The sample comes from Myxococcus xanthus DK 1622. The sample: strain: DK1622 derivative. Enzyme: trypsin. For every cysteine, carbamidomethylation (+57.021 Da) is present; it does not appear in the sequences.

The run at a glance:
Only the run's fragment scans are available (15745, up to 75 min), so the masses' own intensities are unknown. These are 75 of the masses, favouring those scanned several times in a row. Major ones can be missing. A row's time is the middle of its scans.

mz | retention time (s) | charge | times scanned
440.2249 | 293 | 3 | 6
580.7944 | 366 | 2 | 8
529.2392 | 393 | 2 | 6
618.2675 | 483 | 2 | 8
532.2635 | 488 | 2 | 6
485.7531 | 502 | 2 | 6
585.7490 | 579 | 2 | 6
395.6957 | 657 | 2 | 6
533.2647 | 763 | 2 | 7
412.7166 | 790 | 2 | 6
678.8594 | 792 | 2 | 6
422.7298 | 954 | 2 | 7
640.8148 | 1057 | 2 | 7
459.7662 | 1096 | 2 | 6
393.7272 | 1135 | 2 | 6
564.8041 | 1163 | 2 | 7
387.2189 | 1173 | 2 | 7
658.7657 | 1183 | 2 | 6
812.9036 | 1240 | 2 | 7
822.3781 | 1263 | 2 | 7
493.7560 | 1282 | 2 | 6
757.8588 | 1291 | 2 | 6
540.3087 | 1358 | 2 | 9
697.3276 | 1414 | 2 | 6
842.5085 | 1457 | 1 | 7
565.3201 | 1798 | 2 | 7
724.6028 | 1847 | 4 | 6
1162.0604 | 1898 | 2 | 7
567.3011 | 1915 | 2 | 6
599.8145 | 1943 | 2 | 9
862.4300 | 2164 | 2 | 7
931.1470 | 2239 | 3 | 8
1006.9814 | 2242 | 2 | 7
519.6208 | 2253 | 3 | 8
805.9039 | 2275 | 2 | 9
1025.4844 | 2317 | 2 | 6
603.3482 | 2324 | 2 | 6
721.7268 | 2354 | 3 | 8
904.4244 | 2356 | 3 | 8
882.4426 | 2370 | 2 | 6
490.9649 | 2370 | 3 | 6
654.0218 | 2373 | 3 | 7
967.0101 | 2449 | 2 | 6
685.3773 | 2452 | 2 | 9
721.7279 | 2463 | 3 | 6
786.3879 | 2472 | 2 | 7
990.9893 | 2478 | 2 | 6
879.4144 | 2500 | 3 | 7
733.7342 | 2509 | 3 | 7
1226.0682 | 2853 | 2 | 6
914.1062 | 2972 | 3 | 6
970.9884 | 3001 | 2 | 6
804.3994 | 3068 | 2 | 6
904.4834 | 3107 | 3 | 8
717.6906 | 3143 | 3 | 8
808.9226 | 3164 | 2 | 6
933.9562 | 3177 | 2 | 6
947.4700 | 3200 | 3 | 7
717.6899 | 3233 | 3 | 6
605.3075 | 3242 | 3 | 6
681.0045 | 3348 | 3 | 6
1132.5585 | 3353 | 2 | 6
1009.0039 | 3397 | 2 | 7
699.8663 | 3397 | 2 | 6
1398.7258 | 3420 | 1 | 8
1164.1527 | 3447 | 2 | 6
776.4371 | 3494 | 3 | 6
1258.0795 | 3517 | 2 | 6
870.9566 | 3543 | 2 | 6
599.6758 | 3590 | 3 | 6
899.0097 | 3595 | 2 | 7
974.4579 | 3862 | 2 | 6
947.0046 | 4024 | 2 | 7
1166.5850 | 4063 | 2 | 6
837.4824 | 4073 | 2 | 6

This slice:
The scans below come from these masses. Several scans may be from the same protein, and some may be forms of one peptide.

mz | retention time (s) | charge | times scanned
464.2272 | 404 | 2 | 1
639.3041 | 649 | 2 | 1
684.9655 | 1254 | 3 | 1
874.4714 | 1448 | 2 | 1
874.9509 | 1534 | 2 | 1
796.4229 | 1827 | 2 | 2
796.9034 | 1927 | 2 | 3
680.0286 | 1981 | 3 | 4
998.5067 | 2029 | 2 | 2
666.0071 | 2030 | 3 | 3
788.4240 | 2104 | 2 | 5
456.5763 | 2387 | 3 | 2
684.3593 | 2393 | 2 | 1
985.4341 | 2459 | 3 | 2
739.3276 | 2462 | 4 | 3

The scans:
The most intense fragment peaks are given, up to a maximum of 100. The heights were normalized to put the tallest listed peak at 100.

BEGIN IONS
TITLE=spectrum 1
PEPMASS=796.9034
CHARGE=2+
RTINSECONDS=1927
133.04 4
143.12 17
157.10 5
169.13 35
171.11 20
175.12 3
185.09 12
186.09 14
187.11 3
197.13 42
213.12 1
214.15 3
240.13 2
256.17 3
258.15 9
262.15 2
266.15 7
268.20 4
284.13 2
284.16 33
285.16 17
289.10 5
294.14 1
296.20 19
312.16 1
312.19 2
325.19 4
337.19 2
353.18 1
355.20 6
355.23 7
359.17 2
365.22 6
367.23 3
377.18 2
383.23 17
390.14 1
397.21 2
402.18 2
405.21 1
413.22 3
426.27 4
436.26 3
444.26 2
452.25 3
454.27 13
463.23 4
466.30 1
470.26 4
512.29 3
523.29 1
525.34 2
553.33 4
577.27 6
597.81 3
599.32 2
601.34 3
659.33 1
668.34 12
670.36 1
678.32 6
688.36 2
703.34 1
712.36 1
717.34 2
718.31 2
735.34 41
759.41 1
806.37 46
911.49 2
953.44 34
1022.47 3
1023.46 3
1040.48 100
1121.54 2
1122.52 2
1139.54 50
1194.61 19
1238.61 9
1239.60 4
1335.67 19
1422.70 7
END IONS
Best candidate: AVSPVVSFAGTNSNSR
Estimated confidence: confident, 99%
Ion assignments:
mz,ion
175.12,y1
262.15,y2
463.23,y4
577.27,y5
678.32,y6
735.34,y7
806.37,y8
953.44,y9
1040.48,y10
1139.54,y11
1238.61,y12
1335.67,y13
668.34,y13++
1422.70,y14
171.11,b2
258.15,b3
355.20,b4
454.27,b5
553.33,b6
359.17,y3-NH3
718.31,y7-NH3
1022.47,y10-H2O
1121.54,y11-H2O
1122.52,y11-NH3
659.33,y13-H2O++
703.34,y14-NH3++
240.13,b3-H2O
337.19,b4-H2O
436.26,b5-H2O
143.12,a2
426.27,a5
525.34,a6
157.10,internal SP-CO
169.13,internal PV-CO
185.09,internal SP
187.11,internal VS
197.13,internal PV
266.15,internal VSP-H2O
284.16,internal VSP
296.20,internal PVV
377.18,internal FAGT
383.23,internal VSPV
405.21,internal VSFA
601.34,internal PVVSFA
1023.46,y10-H2O M+1

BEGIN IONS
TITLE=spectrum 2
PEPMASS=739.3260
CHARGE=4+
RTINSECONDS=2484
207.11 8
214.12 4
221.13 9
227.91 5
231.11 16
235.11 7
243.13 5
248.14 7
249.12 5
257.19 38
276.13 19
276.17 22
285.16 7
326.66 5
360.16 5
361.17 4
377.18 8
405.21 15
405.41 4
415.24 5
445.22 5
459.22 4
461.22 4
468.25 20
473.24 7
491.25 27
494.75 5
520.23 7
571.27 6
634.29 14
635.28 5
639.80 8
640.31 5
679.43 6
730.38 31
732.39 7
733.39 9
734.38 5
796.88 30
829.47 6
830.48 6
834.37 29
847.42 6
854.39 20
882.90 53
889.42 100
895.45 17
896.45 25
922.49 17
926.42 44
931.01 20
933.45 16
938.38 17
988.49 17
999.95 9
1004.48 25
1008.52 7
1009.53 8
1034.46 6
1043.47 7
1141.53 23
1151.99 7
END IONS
Best candidate: QFTFQCGSFSGDGSGLHHAVGAWDETR
Estimated confidence: confident, 99%
Ion assignments:
mz,ion
276.17,y2
405.21,y3
520.23,y4
834.37,y7
933.45,y8
1004.48,y9
1141.53,y10
571.27,y10++
639.80,y11++
796.88,y15++
854.39,y16++
882.90,y17++
926.42,y18++
999.95,y19++
1043.47,y20++
1151.99,y22++
276.13,b2
377.18,b3
1034.46,y20-H2O++
360.16,b3-NH3
634.29,b5-H2O
635.28,b5-NH3
938.38,b8-H2O
248.14,a2
207.11,internal SF-CO
221.13,internal FT-CO
231.11,internal FT-H2O
235.11,internal SF
249.12,internal FT

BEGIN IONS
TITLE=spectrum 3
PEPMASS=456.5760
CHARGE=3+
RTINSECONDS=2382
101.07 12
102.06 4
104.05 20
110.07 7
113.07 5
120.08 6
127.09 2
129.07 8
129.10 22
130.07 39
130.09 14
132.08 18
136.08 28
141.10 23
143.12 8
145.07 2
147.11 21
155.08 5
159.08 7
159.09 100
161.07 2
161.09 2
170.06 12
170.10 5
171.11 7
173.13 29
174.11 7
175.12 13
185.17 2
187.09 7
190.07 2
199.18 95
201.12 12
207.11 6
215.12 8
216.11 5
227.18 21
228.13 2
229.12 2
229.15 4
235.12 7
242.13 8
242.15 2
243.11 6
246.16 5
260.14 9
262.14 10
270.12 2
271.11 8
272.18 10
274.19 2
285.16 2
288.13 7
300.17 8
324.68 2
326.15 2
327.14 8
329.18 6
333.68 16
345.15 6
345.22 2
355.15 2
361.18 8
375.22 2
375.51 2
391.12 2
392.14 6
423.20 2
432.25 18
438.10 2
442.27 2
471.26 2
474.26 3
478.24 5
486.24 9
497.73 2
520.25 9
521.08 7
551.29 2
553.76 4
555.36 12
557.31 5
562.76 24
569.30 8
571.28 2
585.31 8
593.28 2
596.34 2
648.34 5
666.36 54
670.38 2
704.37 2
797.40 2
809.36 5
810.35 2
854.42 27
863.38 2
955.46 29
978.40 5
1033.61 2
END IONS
Best candidate: ILWTGMPHGLDK
Estimated confidence: confident, 99%
Ion assignments:
mz,ion
147.11,y1
262.14,y2
375.22,y3
432.25,y4
569.30,y5
285.16,y5++
666.36,y6
333.68,y6++
797.40,y7
854.42,y8
955.46,y9
478.24,y9++
571.28,y10++
227.18,b2
129.10,y1-H2O
130.09,y1-NH3
551.29,y5-H2O
648.34,y6-H2O
324.68,y6-H2O++
562.76,y10-NH3++
199.18,a2
143.12,internal GL-CO
159.08,internal TG
171.11,internal GL
201.12,internal LD-CO
229.12,internal LD
235.12,internal PH
260.14,internal WT-CO
270.12,internal WT-H2O
272.18,internal LW-CO
288.13,internal WT
300.17,internal LW
327.14,internal WTG-H2O
345.15,internal WTG
423.20,internal HGLD
520.25,internal PHGLD
104.05,immonium M
110.07,immonium H
159.09,immonium W

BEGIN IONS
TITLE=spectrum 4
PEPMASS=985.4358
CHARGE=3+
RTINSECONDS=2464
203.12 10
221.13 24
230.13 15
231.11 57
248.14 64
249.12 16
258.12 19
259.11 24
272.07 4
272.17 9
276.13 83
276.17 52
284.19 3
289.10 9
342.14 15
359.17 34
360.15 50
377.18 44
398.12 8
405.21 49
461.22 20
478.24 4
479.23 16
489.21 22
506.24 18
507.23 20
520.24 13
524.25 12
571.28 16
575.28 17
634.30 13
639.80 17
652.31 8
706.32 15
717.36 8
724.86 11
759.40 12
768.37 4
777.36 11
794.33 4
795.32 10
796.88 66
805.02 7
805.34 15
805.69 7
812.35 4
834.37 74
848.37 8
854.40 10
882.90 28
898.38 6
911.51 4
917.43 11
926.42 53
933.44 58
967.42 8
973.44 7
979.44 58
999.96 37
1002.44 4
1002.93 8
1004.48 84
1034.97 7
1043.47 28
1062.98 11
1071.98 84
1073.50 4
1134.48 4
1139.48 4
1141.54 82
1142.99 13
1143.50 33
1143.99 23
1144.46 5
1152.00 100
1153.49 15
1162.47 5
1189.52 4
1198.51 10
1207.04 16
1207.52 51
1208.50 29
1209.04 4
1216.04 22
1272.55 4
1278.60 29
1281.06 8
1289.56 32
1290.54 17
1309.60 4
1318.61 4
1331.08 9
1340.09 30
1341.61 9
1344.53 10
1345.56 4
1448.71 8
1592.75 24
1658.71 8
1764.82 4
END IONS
The same neutral mass as scan 2, at another charge and at about the same time. The peaks in common include that scan's y11++, y15++, y16++, y17++, y18++, y19++, y20++ and y22++.
Best candidate: QFTFQCGSFSGDGSGLHHAVGAWDETR
Estimated confidence: confident, 99%
Ion assignments:
mz,ion
276.17,y2
405.21,y3
520.24,y4
706.32,y5
777.36,y6
834.37,y7
933.44,y8
1004.48,y9
1141.54,y10
571.28,y10++
1278.60,y11
639.80,y11++
1448.71,y13
724.86,y13++
768.37,y14++
1592.75,y15
796.88,y15++
854.40,y16++
1764.82,y17
882.90,y17++
926.42,y18++
999.96,y19++
1043.47,y20++
1071.98,y21++
1152.00,y22++
1216.04,y23++
1289.56,y24++
276.13,b2
377.18,b3
524.25,b4
652.31,b5
812.35,b6
1340.09,b25++
917.43,y18-H2O++
1034.97,y20-NH3++
1062.98,y21-H2O++
1142.99,y22-H2O++
1143.50,y22-NH3++
1207.04,y23-H2O++
1207.52,y23-NH3++
1281.06,y24-NH3++
258.12,b2-H2O
259.11,b2-NH3
359.17,b3-H2O
360.15,b3-NH3
506.24,b4-H2O
507.23,b4-NH3
634.30,b5-H2O
794.33,b6-H2O
795.32,b6-NH3
1344.53,b12-H2O
1658.71,b16-H2O
898.38,b17-H2O++
967.42,b18-NH3++
1002.44,b19-H2O++
1002.93,b19-NH3++
1209.04,b23-H2O++
1331.08,b25-H2O++
248.14,a2
979.44,parent-H2O+++
221.13,internal FT-CO
231.11,internal FT-H2O
249.12,internal FT
289.10,internal QC

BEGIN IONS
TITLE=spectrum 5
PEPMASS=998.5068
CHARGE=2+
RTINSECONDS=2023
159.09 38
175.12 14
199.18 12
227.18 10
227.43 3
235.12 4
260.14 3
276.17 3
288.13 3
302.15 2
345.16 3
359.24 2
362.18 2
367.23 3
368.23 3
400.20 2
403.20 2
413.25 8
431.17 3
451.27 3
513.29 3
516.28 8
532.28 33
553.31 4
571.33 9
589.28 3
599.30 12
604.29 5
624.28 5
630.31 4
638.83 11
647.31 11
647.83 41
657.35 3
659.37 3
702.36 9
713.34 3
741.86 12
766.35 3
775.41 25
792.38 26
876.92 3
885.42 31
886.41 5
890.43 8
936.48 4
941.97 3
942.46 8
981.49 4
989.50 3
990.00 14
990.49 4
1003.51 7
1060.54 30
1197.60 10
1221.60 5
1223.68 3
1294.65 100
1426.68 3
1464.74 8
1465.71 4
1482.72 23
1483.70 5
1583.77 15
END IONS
Relative to scan 3, this peptide measures about 628.29 Da heavier. Shared peaks include that scan's b2. Moved by the same mass: scan 3's y1 to 775.41 (y6 here), y2 to 890.43 (y7 here), y3 to 1003.51 (y8 here), y4 to 1060.54 (y9 here), y5 to 1197.60 (y10 here).
Best candidate: ILWTGMPHGLDKDQTQR
Estimated confidence: confident, 99%
Ion assignments:
mz,ion
175.12,y1
532.28,y4
647.31,y5
775.41,y6
890.43,y7
1003.51,y8
1060.54,y9
1197.60,y10
599.30,y10++
1294.65,y11
647.83,y11++
713.34,y12++
1482.72,y13
741.86,y13++
1583.77,y14
792.38,y14++
885.42,y15++
941.97,y16++
227.18,b2
413.25,b3
571.33,b5
702.36,b6
936.48,b8
1221.60,b11
1464.74,b13
638.83,y11-H2O++
876.92,y15-NH3++
553.31,b5-H2O
199.18,a2
989.50,parent-H2O++
990.00,parent-NH3++
235.12,internal PH
260.14,internal WT-CO
288.13,internal WT
345.16,internal WTG
159.09,immonium W

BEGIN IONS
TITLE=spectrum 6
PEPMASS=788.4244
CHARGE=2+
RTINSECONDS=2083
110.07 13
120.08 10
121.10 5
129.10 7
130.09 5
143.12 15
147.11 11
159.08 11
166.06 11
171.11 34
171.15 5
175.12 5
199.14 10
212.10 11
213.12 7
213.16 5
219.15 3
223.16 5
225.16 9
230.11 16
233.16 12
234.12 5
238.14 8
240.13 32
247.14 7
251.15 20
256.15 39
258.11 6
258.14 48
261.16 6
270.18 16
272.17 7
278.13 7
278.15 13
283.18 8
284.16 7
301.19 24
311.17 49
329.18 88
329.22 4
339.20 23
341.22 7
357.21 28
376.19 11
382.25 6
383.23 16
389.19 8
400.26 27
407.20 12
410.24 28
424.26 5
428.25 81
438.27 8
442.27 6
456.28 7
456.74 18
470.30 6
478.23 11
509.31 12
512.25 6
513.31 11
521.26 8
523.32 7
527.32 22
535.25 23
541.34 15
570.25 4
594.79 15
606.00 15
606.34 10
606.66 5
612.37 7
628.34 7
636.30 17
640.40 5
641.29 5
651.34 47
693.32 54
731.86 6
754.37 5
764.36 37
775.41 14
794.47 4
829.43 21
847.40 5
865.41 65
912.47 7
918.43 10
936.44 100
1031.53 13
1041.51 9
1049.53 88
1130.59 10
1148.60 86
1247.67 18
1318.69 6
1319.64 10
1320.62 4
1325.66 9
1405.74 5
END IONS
Best candidate: VASAVVIATAGTGAEMK
Estimated confidence: confident, 99%
Ion assignments:
mz,ion
147.11,y1
278.15,y2
407.20,y3
478.23,y4
535.25,y5
636.30,y6
693.32,y7
764.36,y8
865.41,y9
936.44,y10
1049.53,y11
1148.60,y12
1247.67,y13
1405.74,y15
171.11,b2
258.14,b3
329.18,b4
428.25,b5
527.32,b6
640.40,b7
129.10,y1-H2O
130.09,y1-NH3
389.19,y3-H2O
847.40,y9-H2O
918.43,y10-H2O
1130.59,y12-H2O
651.34,y14-NH3++
240.13,b3-H2O
311.17,b4-H2O
410.24,b5-H2O
509.31,b6-H2O
143.12,a2
301.19,a4
400.26,a5
159.08,internal AS
171.15,internal VV-CO
199.14,internal VV
212.10,internal ASA-H2O
213.16,internal VI
230.11,internal ASA
258.11,internal GAE
270.18,internal AVV
357.21,internal SAVV

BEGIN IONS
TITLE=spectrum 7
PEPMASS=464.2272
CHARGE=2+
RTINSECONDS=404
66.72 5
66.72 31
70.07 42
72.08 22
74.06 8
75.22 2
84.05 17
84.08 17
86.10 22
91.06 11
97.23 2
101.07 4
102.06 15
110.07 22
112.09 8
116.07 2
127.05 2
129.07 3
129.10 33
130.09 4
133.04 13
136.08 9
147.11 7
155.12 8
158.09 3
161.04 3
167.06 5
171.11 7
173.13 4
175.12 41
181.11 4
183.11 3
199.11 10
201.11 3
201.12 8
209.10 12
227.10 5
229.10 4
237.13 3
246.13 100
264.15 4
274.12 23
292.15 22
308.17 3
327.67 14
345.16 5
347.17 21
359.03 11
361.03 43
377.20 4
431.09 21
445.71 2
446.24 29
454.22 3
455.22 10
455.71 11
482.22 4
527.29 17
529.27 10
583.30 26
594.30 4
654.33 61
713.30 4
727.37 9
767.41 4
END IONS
Best candidate: CIAHVGDR
Estimated confidence: confident, 99%
Ion assignments:
mz,ion
175.12,y1
347.17,y3
446.24,y4
583.30,y5
292.15,y5++
654.33,y6
327.67,y6++
767.41,y7
274.12,b2
345.16,b3
482.22,b4
158.09,y1-NH3
133.04,a1
246.13,a2
454.22,a4
455.22,parent-H2O++
455.71,parent-NH3++
181.11,internal AH-CO
209.10,internal AH
237.13,internal HV
308.17,internal AHV
72.08,immonium V
86.10,immonium L/I
110.07,immonium H
112.09,immonium R-NH3

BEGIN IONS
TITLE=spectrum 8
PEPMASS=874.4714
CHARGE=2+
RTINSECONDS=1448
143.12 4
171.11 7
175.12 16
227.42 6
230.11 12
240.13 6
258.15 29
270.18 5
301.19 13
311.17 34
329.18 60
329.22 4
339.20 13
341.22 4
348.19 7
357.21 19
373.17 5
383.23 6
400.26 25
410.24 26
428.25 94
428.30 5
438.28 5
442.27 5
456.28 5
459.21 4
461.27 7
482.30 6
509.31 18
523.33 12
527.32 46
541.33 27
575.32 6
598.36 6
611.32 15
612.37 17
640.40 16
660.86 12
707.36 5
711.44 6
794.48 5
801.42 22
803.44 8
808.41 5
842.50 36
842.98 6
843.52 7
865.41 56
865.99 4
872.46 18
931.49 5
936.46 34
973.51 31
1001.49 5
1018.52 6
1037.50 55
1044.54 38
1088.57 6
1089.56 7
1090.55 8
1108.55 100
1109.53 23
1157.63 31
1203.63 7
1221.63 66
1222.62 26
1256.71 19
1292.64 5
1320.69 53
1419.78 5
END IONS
Relative to scan 6, the neutral mass is about 172.09 Da heavier. The peaks in common include scan 6's b2, b3, b4, b5, b6 and b7. Moved by the same mass: scan 6's y5 to 707.36 (y6 here), y6 to 808.41 (y7 here), y7 to 865.41 (y8 here), y8 to 936.46 (y9 here), y9 to 1037.50 (y10 here).
Best candidate: VASAVVIATAGTGAEM[Oxidation]KR
Estimated confidence: confident, 99%
Ion assignments:
mz,ion
175.12,y1
707.36,y6
808.41,y7
865.41,y8
936.46,y9
1037.50,y10
1108.55,y11
1221.63,y12
611.32,y12++
1320.69,y13
660.86,y13++
1419.78,y14
171.11,b2
258.15,b3
329.18,b4
428.25,b5
527.32,b6
640.40,b7
711.44,b8
801.42,y8-CH4SO
872.46,y9-CH4SO
973.51,y10-CH4SO
1044.54,y11-CH4SO
1090.55,y11-H2O
1157.63,y12-CH4SO
1203.63,y12-H2O
1256.71,y13-CH4SO
240.13,b3-H2O
311.17,b4-H2O
410.24,b5-H2O
509.31,b6-H2O
794.48,b9-H2O
143.12,a2
301.19,a4
400.26,a5
230.11,internal ASA
270.18,internal AVV
357.21,internal SAVV

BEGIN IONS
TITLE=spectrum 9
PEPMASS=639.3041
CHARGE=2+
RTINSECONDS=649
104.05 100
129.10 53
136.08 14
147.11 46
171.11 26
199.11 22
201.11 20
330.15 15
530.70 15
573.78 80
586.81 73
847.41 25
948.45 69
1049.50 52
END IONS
Best candidate: MPTTGEQASVEK
Estimated confidence: fairly confident, 90%
Ion assignments:
mz,ion
147.11,y1
847.41,y8
948.45,y9
1049.50,y10
573.78,y11++
330.15,b3
129.10,y1-H2O
201.11,a2
171.11,internal PT-CO
199.11,internal PT
104.05,immonium M

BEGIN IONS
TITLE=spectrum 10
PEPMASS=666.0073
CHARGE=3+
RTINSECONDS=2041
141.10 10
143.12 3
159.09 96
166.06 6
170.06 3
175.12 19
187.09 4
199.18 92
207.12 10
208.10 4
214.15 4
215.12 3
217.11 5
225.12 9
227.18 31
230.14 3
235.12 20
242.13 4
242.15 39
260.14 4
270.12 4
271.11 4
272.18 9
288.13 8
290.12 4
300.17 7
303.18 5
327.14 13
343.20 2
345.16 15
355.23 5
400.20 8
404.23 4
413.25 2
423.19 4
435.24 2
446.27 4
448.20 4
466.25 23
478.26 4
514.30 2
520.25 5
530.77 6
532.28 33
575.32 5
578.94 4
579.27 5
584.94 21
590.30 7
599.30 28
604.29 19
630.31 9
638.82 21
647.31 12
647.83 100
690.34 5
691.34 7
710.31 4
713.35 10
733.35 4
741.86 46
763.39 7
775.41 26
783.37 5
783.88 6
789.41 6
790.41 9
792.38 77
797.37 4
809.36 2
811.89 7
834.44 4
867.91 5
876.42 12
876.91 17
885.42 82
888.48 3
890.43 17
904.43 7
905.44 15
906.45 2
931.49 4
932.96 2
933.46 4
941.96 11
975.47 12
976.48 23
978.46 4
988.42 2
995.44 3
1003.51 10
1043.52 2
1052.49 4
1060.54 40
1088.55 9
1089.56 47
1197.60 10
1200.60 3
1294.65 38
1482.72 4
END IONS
Same neutral mass as scan 5, in a different charge state and at about the same time. The peaks in common include scan 5's y11, y11++, y12++, y13, y13++, y14++, y15++ and y16++.
Best candidate: ILWTGMPHGLDKDQTQR
Estimated confidence: confident, 99%
Ion assignments:
mz,ion
175.12,y1
303.18,y2
404.23,y3
532.28,y4
647.31,y5
775.41,y6
890.43,y7
1003.51,y8
1060.54,y9
530.77,y9++
1197.60,y10
599.30,y10++
1294.65,y11
647.83,y11++
713.35,y12++
1482.72,y13
741.86,y13++
792.38,y14++
885.42,y15++
941.96,y16++
227.18,b2
413.25,b3
514.30,b4
1043.52,y9-NH3
638.82,y11-H2O++
733.35,y13-NH3++
783.37,y14-H2O++
783.88,y14-NH3++
876.42,y15-H2O++
876.91,y15-NH3++
932.96,y16-H2O++
933.46,y16-NH3++
199.18,a2
207.12,internal PH-CO
235.12,internal PH
260.14,internal WT-CO
270.12,internal WT-H2O
272.18,internal LW-CO
288.13,internal WT
290.12,internal TGM
300.17,internal LW
327.14,internal WTG-H2O
345.16,internal WTG
520.25,internal PHGLD
159.09,immonium W
Likely interfering peptide: LQLADVDEATVR [z=2] - b2 242.15, b3 355.23, y4 446.27, y5 575.32, y6 690.34, y7 789.41, y8 904.43, y9 975.47, y10 1088.55

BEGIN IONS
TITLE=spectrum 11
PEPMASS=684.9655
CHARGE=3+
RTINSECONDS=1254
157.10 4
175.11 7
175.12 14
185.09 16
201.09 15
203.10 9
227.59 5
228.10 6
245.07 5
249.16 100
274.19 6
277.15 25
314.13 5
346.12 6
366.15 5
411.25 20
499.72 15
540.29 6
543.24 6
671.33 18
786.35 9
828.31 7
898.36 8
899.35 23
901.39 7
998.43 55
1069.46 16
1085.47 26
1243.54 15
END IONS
Best candidate: YITTEDSGTSPDDMEHVR
Estimated confidence: confident, 99%
Ion assignments:
mz,ion
175.12,y1
274.19,y2
411.25,y3
540.29,y4
671.33,y5
786.35,y6
901.39,y7
998.43,y8
499.72,y8++
1085.47,y9
543.24,y9++
1243.54,y11
277.15,b2
249.16,a2
157.10,internal SP-CO
175.11,internal TT-CO
185.09,internal SP
203.10,internal TT
245.07,internal ED
346.12,internal TED

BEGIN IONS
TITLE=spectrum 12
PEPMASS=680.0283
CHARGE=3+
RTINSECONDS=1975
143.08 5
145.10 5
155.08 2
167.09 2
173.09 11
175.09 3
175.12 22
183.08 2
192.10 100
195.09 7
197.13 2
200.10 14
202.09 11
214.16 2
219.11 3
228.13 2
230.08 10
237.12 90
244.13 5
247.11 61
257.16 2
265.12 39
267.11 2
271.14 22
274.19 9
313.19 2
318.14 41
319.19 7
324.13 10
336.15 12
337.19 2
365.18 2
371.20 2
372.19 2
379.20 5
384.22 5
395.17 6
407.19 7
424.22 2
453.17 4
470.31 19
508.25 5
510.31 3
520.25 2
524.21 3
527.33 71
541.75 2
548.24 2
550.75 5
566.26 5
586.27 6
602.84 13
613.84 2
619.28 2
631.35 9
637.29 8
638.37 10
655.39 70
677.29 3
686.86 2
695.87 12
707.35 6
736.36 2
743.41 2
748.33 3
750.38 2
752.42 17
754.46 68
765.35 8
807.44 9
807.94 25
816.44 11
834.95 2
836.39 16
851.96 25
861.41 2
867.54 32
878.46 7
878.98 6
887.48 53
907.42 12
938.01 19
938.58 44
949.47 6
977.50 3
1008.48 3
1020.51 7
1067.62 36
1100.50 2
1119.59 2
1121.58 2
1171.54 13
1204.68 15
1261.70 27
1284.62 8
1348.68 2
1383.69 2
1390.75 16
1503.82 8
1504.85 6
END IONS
Best candidate: YTAAQLEGHEAIVQGPVVR
Estimated confidence: confident, 99%
Ion assignments:
mz,ion
175.12,y1
274.19,y2
470.31,y4
527.33,y5
655.39,y6
754.46,y7
867.54,y8
938.58,y9
1067.62,y10
1204.68,y11
602.84,y11++
1261.70,y12
631.35,y12++
1390.75,y13
695.87,y13++
1503.82,y14
752.42,y14++
816.44,y15++
851.96,y16++
887.48,y17++
938.01,y18++
265.12,b2
336.15,b3
407.19,b4
1100.50,b10
550.75,b10++
1171.54,b11
586.27,b11++
1284.62,b12
1383.69,b13
257.16,y2-NH3
510.31,y5-NH3
638.37,y6-NH3
686.86,y13-H2O++
743.41,y14-H2O++
807.44,y15-H2O++
807.94,y15-NH3++
878.98,y17-NH3++
247.11,b2-H2O
318.14,b3-H2O
541.75,b10-H2O++
237.12,a2
379.20,a4
143.08,internal AA
145.10,internal TA-CO
155.08,internal GP
167.09,internal GH-CO
173.09,internal TA
195.09,internal GH
197.13,internal PV
200.10,internal AQ
228.13,internal VQ
244.13,internal TAA
267.11,internal HE
271.14,internal AAQ
313.19,internal AQL
324.13,internal EGH
372.19,internal TAAQ
384.22,internal AAQL
395.17,internal GHEA

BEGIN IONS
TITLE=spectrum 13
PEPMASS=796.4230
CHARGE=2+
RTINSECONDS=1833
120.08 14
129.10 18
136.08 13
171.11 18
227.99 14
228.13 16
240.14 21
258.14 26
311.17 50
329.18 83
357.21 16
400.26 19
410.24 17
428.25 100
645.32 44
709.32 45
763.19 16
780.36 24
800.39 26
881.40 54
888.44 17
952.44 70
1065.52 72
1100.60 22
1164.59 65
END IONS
Relative to scan 6, this peptide measures about 16.00 Da heavier. The peaks in common include that scan's b2, b3, b4 and b5. Shifted by that mass: that scan's y7 to 709.32, y8 to 780.36, y9 to 881.40, y10 to 952.44, y11 to 1065.52.
Best candidate: VASAVVIATAGTGAEM[Oxidation]K
Estimated confidence: confident, 99%
Ion assignments:
mz,ion
709.32,y7
780.36,y8
881.40,y9
952.44,y10
1065.52,y11
1164.59,y12
171.11,b2
258.14,b3
329.18,b4
428.25,b5
129.10,y1-H2O
645.32,y7-CH4SO
888.44,y10-CH4SO
1100.60,y12-CH4SO
240.14,b3-H2O
311.17,b4-H2O
410.24,b5-H2O
400.26,a5
357.21,internal SAVV

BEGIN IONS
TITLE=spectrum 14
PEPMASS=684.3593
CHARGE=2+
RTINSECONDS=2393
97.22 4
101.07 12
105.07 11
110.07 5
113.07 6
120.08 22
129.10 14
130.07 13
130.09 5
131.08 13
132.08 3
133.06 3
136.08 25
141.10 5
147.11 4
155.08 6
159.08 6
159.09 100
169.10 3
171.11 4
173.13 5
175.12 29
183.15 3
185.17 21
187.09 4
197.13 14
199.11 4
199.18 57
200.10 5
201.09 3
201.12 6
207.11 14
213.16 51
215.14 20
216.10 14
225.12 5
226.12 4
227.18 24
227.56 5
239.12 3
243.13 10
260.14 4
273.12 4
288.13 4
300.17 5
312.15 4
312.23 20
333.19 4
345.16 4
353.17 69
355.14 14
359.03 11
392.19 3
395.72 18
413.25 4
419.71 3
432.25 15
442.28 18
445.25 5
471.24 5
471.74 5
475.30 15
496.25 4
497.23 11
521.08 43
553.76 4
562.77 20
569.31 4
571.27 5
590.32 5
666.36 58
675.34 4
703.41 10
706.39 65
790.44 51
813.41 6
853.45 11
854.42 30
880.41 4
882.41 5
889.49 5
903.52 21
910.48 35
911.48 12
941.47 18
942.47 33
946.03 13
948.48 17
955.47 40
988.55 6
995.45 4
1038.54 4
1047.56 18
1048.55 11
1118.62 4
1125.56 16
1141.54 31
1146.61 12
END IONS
The same neutral mass as scan 3, in a different charge state and at about the same time. The peaks in common include scan 3's b2, y1, y4, y5, y6, y8, y9 and y10++.
Best candidate: ILWTGMPHGLDK
Estimated confidence: confident, 99%
Ion assignments:
mz,ion
147.11,y1
432.25,y4
569.31,y5
666.36,y6
854.42,y8
955.47,y9
1141.54,y10
571.27,y10++
227.18,b2
413.25,b3
129.10,y1-H2O
130.09,y1-NH3
562.77,y10-NH3++
199.18,a2
675.34,parent-H2O++
345.16,internal WTG
110.07,immonium H
159.09,immonium W

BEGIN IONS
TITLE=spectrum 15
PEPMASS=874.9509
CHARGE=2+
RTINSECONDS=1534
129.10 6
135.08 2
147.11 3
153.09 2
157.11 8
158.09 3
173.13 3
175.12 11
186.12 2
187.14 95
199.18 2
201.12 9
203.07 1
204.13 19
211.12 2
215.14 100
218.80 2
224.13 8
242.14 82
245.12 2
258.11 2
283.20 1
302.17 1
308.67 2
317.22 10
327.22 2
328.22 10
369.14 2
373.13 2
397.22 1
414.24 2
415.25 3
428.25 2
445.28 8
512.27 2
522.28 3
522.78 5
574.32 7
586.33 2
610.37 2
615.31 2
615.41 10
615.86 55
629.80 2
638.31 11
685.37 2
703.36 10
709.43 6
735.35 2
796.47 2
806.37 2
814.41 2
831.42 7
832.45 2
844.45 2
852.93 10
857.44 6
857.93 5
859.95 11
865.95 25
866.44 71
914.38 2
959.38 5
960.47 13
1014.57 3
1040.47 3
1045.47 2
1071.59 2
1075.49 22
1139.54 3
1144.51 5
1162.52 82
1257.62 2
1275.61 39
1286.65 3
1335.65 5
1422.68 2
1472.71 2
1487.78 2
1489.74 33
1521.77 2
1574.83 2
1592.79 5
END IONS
Compared with scan 1, this peptide measures about 156.10 Da heavier. Shared peaks include scan 1's y1, y8, y10, y11, y13 and y14. Shifted by that mass: scan 1's b2 to 327.22 (b3 here), b3 to 414.24 (b4 here), b5 to 610.37 (b6 here), b6 to 709.43 (b7 here).
Best candidate: RAVSPVVSFAGTNSNSR
Estimated confidence: fairly confident, 90%
Ion assignments:
mz,ion
175.12,y1
806.37,y8
1040.47,y10
1139.54,y11
1335.65,y13
1422.68,y14
1521.77,y15
1592.79,y16
327.22,b3
414.24,b4
610.37,b6
709.43,b7
796.47,b8
1014.57,b10
1071.59,b11
1487.78,b15
157.11,y1-H2O
158.09,y1-NH3
245.12,y2-NH3
211.12,b2-NH3
397.22,b4-NH3
865.95,parent-H2O++
866.44,parent-NH3++

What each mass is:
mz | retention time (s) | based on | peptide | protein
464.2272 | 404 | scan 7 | CIAHVGDR | Lipoprotein (Q1D8U6)
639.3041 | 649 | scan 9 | MPTTGEQASVEK | Peptidase, M16 (Pitrilysin) family (Q1DD72)
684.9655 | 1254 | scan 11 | YITTEDSGTSPDDMEHVR | Glu/Leu/Phe/Val dehydrogenase family protein (Q1DDD9)
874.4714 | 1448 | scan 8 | VASAVVIATAGTGAEM[Oxidation]KR | Lipoprotein (Q1D8U6)
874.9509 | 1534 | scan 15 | RAVSPVVSFAGTNSNSR | Lipoprotein (Q1D8U6)
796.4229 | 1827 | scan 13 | VASAVVIATAGTGAEM[Oxidation]K | Lipoprotein (Q1D8U6)
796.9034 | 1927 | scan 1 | AVSPVVSFAGTNSNSR | Lipoprotein (Q1D8U6)
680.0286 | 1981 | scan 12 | YTAAQLEGHEAIVQGPVVR | Lipoprotein (Q1D8U6)
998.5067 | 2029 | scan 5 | ILWTGMPHGLDKDQTQR | Lipoprotein (Q1D8U6)
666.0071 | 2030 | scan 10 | ILWTGMPHGLDKDQTQR | Lipoprotein (Q1D8U6)
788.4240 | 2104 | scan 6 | VASAVVIATAGTGAEMK | Lipoprotein (Q1D8U6)
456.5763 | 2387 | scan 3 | ILWTGMPHGLDK | Lipoprotein (Q1D8U6)
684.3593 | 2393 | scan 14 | ILWTGMPHGLDK | Lipoprotein (Q1D8U6)
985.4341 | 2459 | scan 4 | QFTFQCGSFSGDGSGLHHAVGAWDETR | Lipoprotein (Q1D8U6)
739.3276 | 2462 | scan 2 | QFTFQCGSFSGDGSGLHHAVGAWDETR | Lipoprotein (Q1D8U6)

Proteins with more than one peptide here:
- Scans 1, 2, 3, 4, 5, 6, 7, 8, 10, 12, 13, 14 and 15: 9 peptides of Lipoprotein (MXAN_2710, Q1D8U6). These scans cover residues 119-179, 189-196, 390-406 and 509-527 of its 531 residues.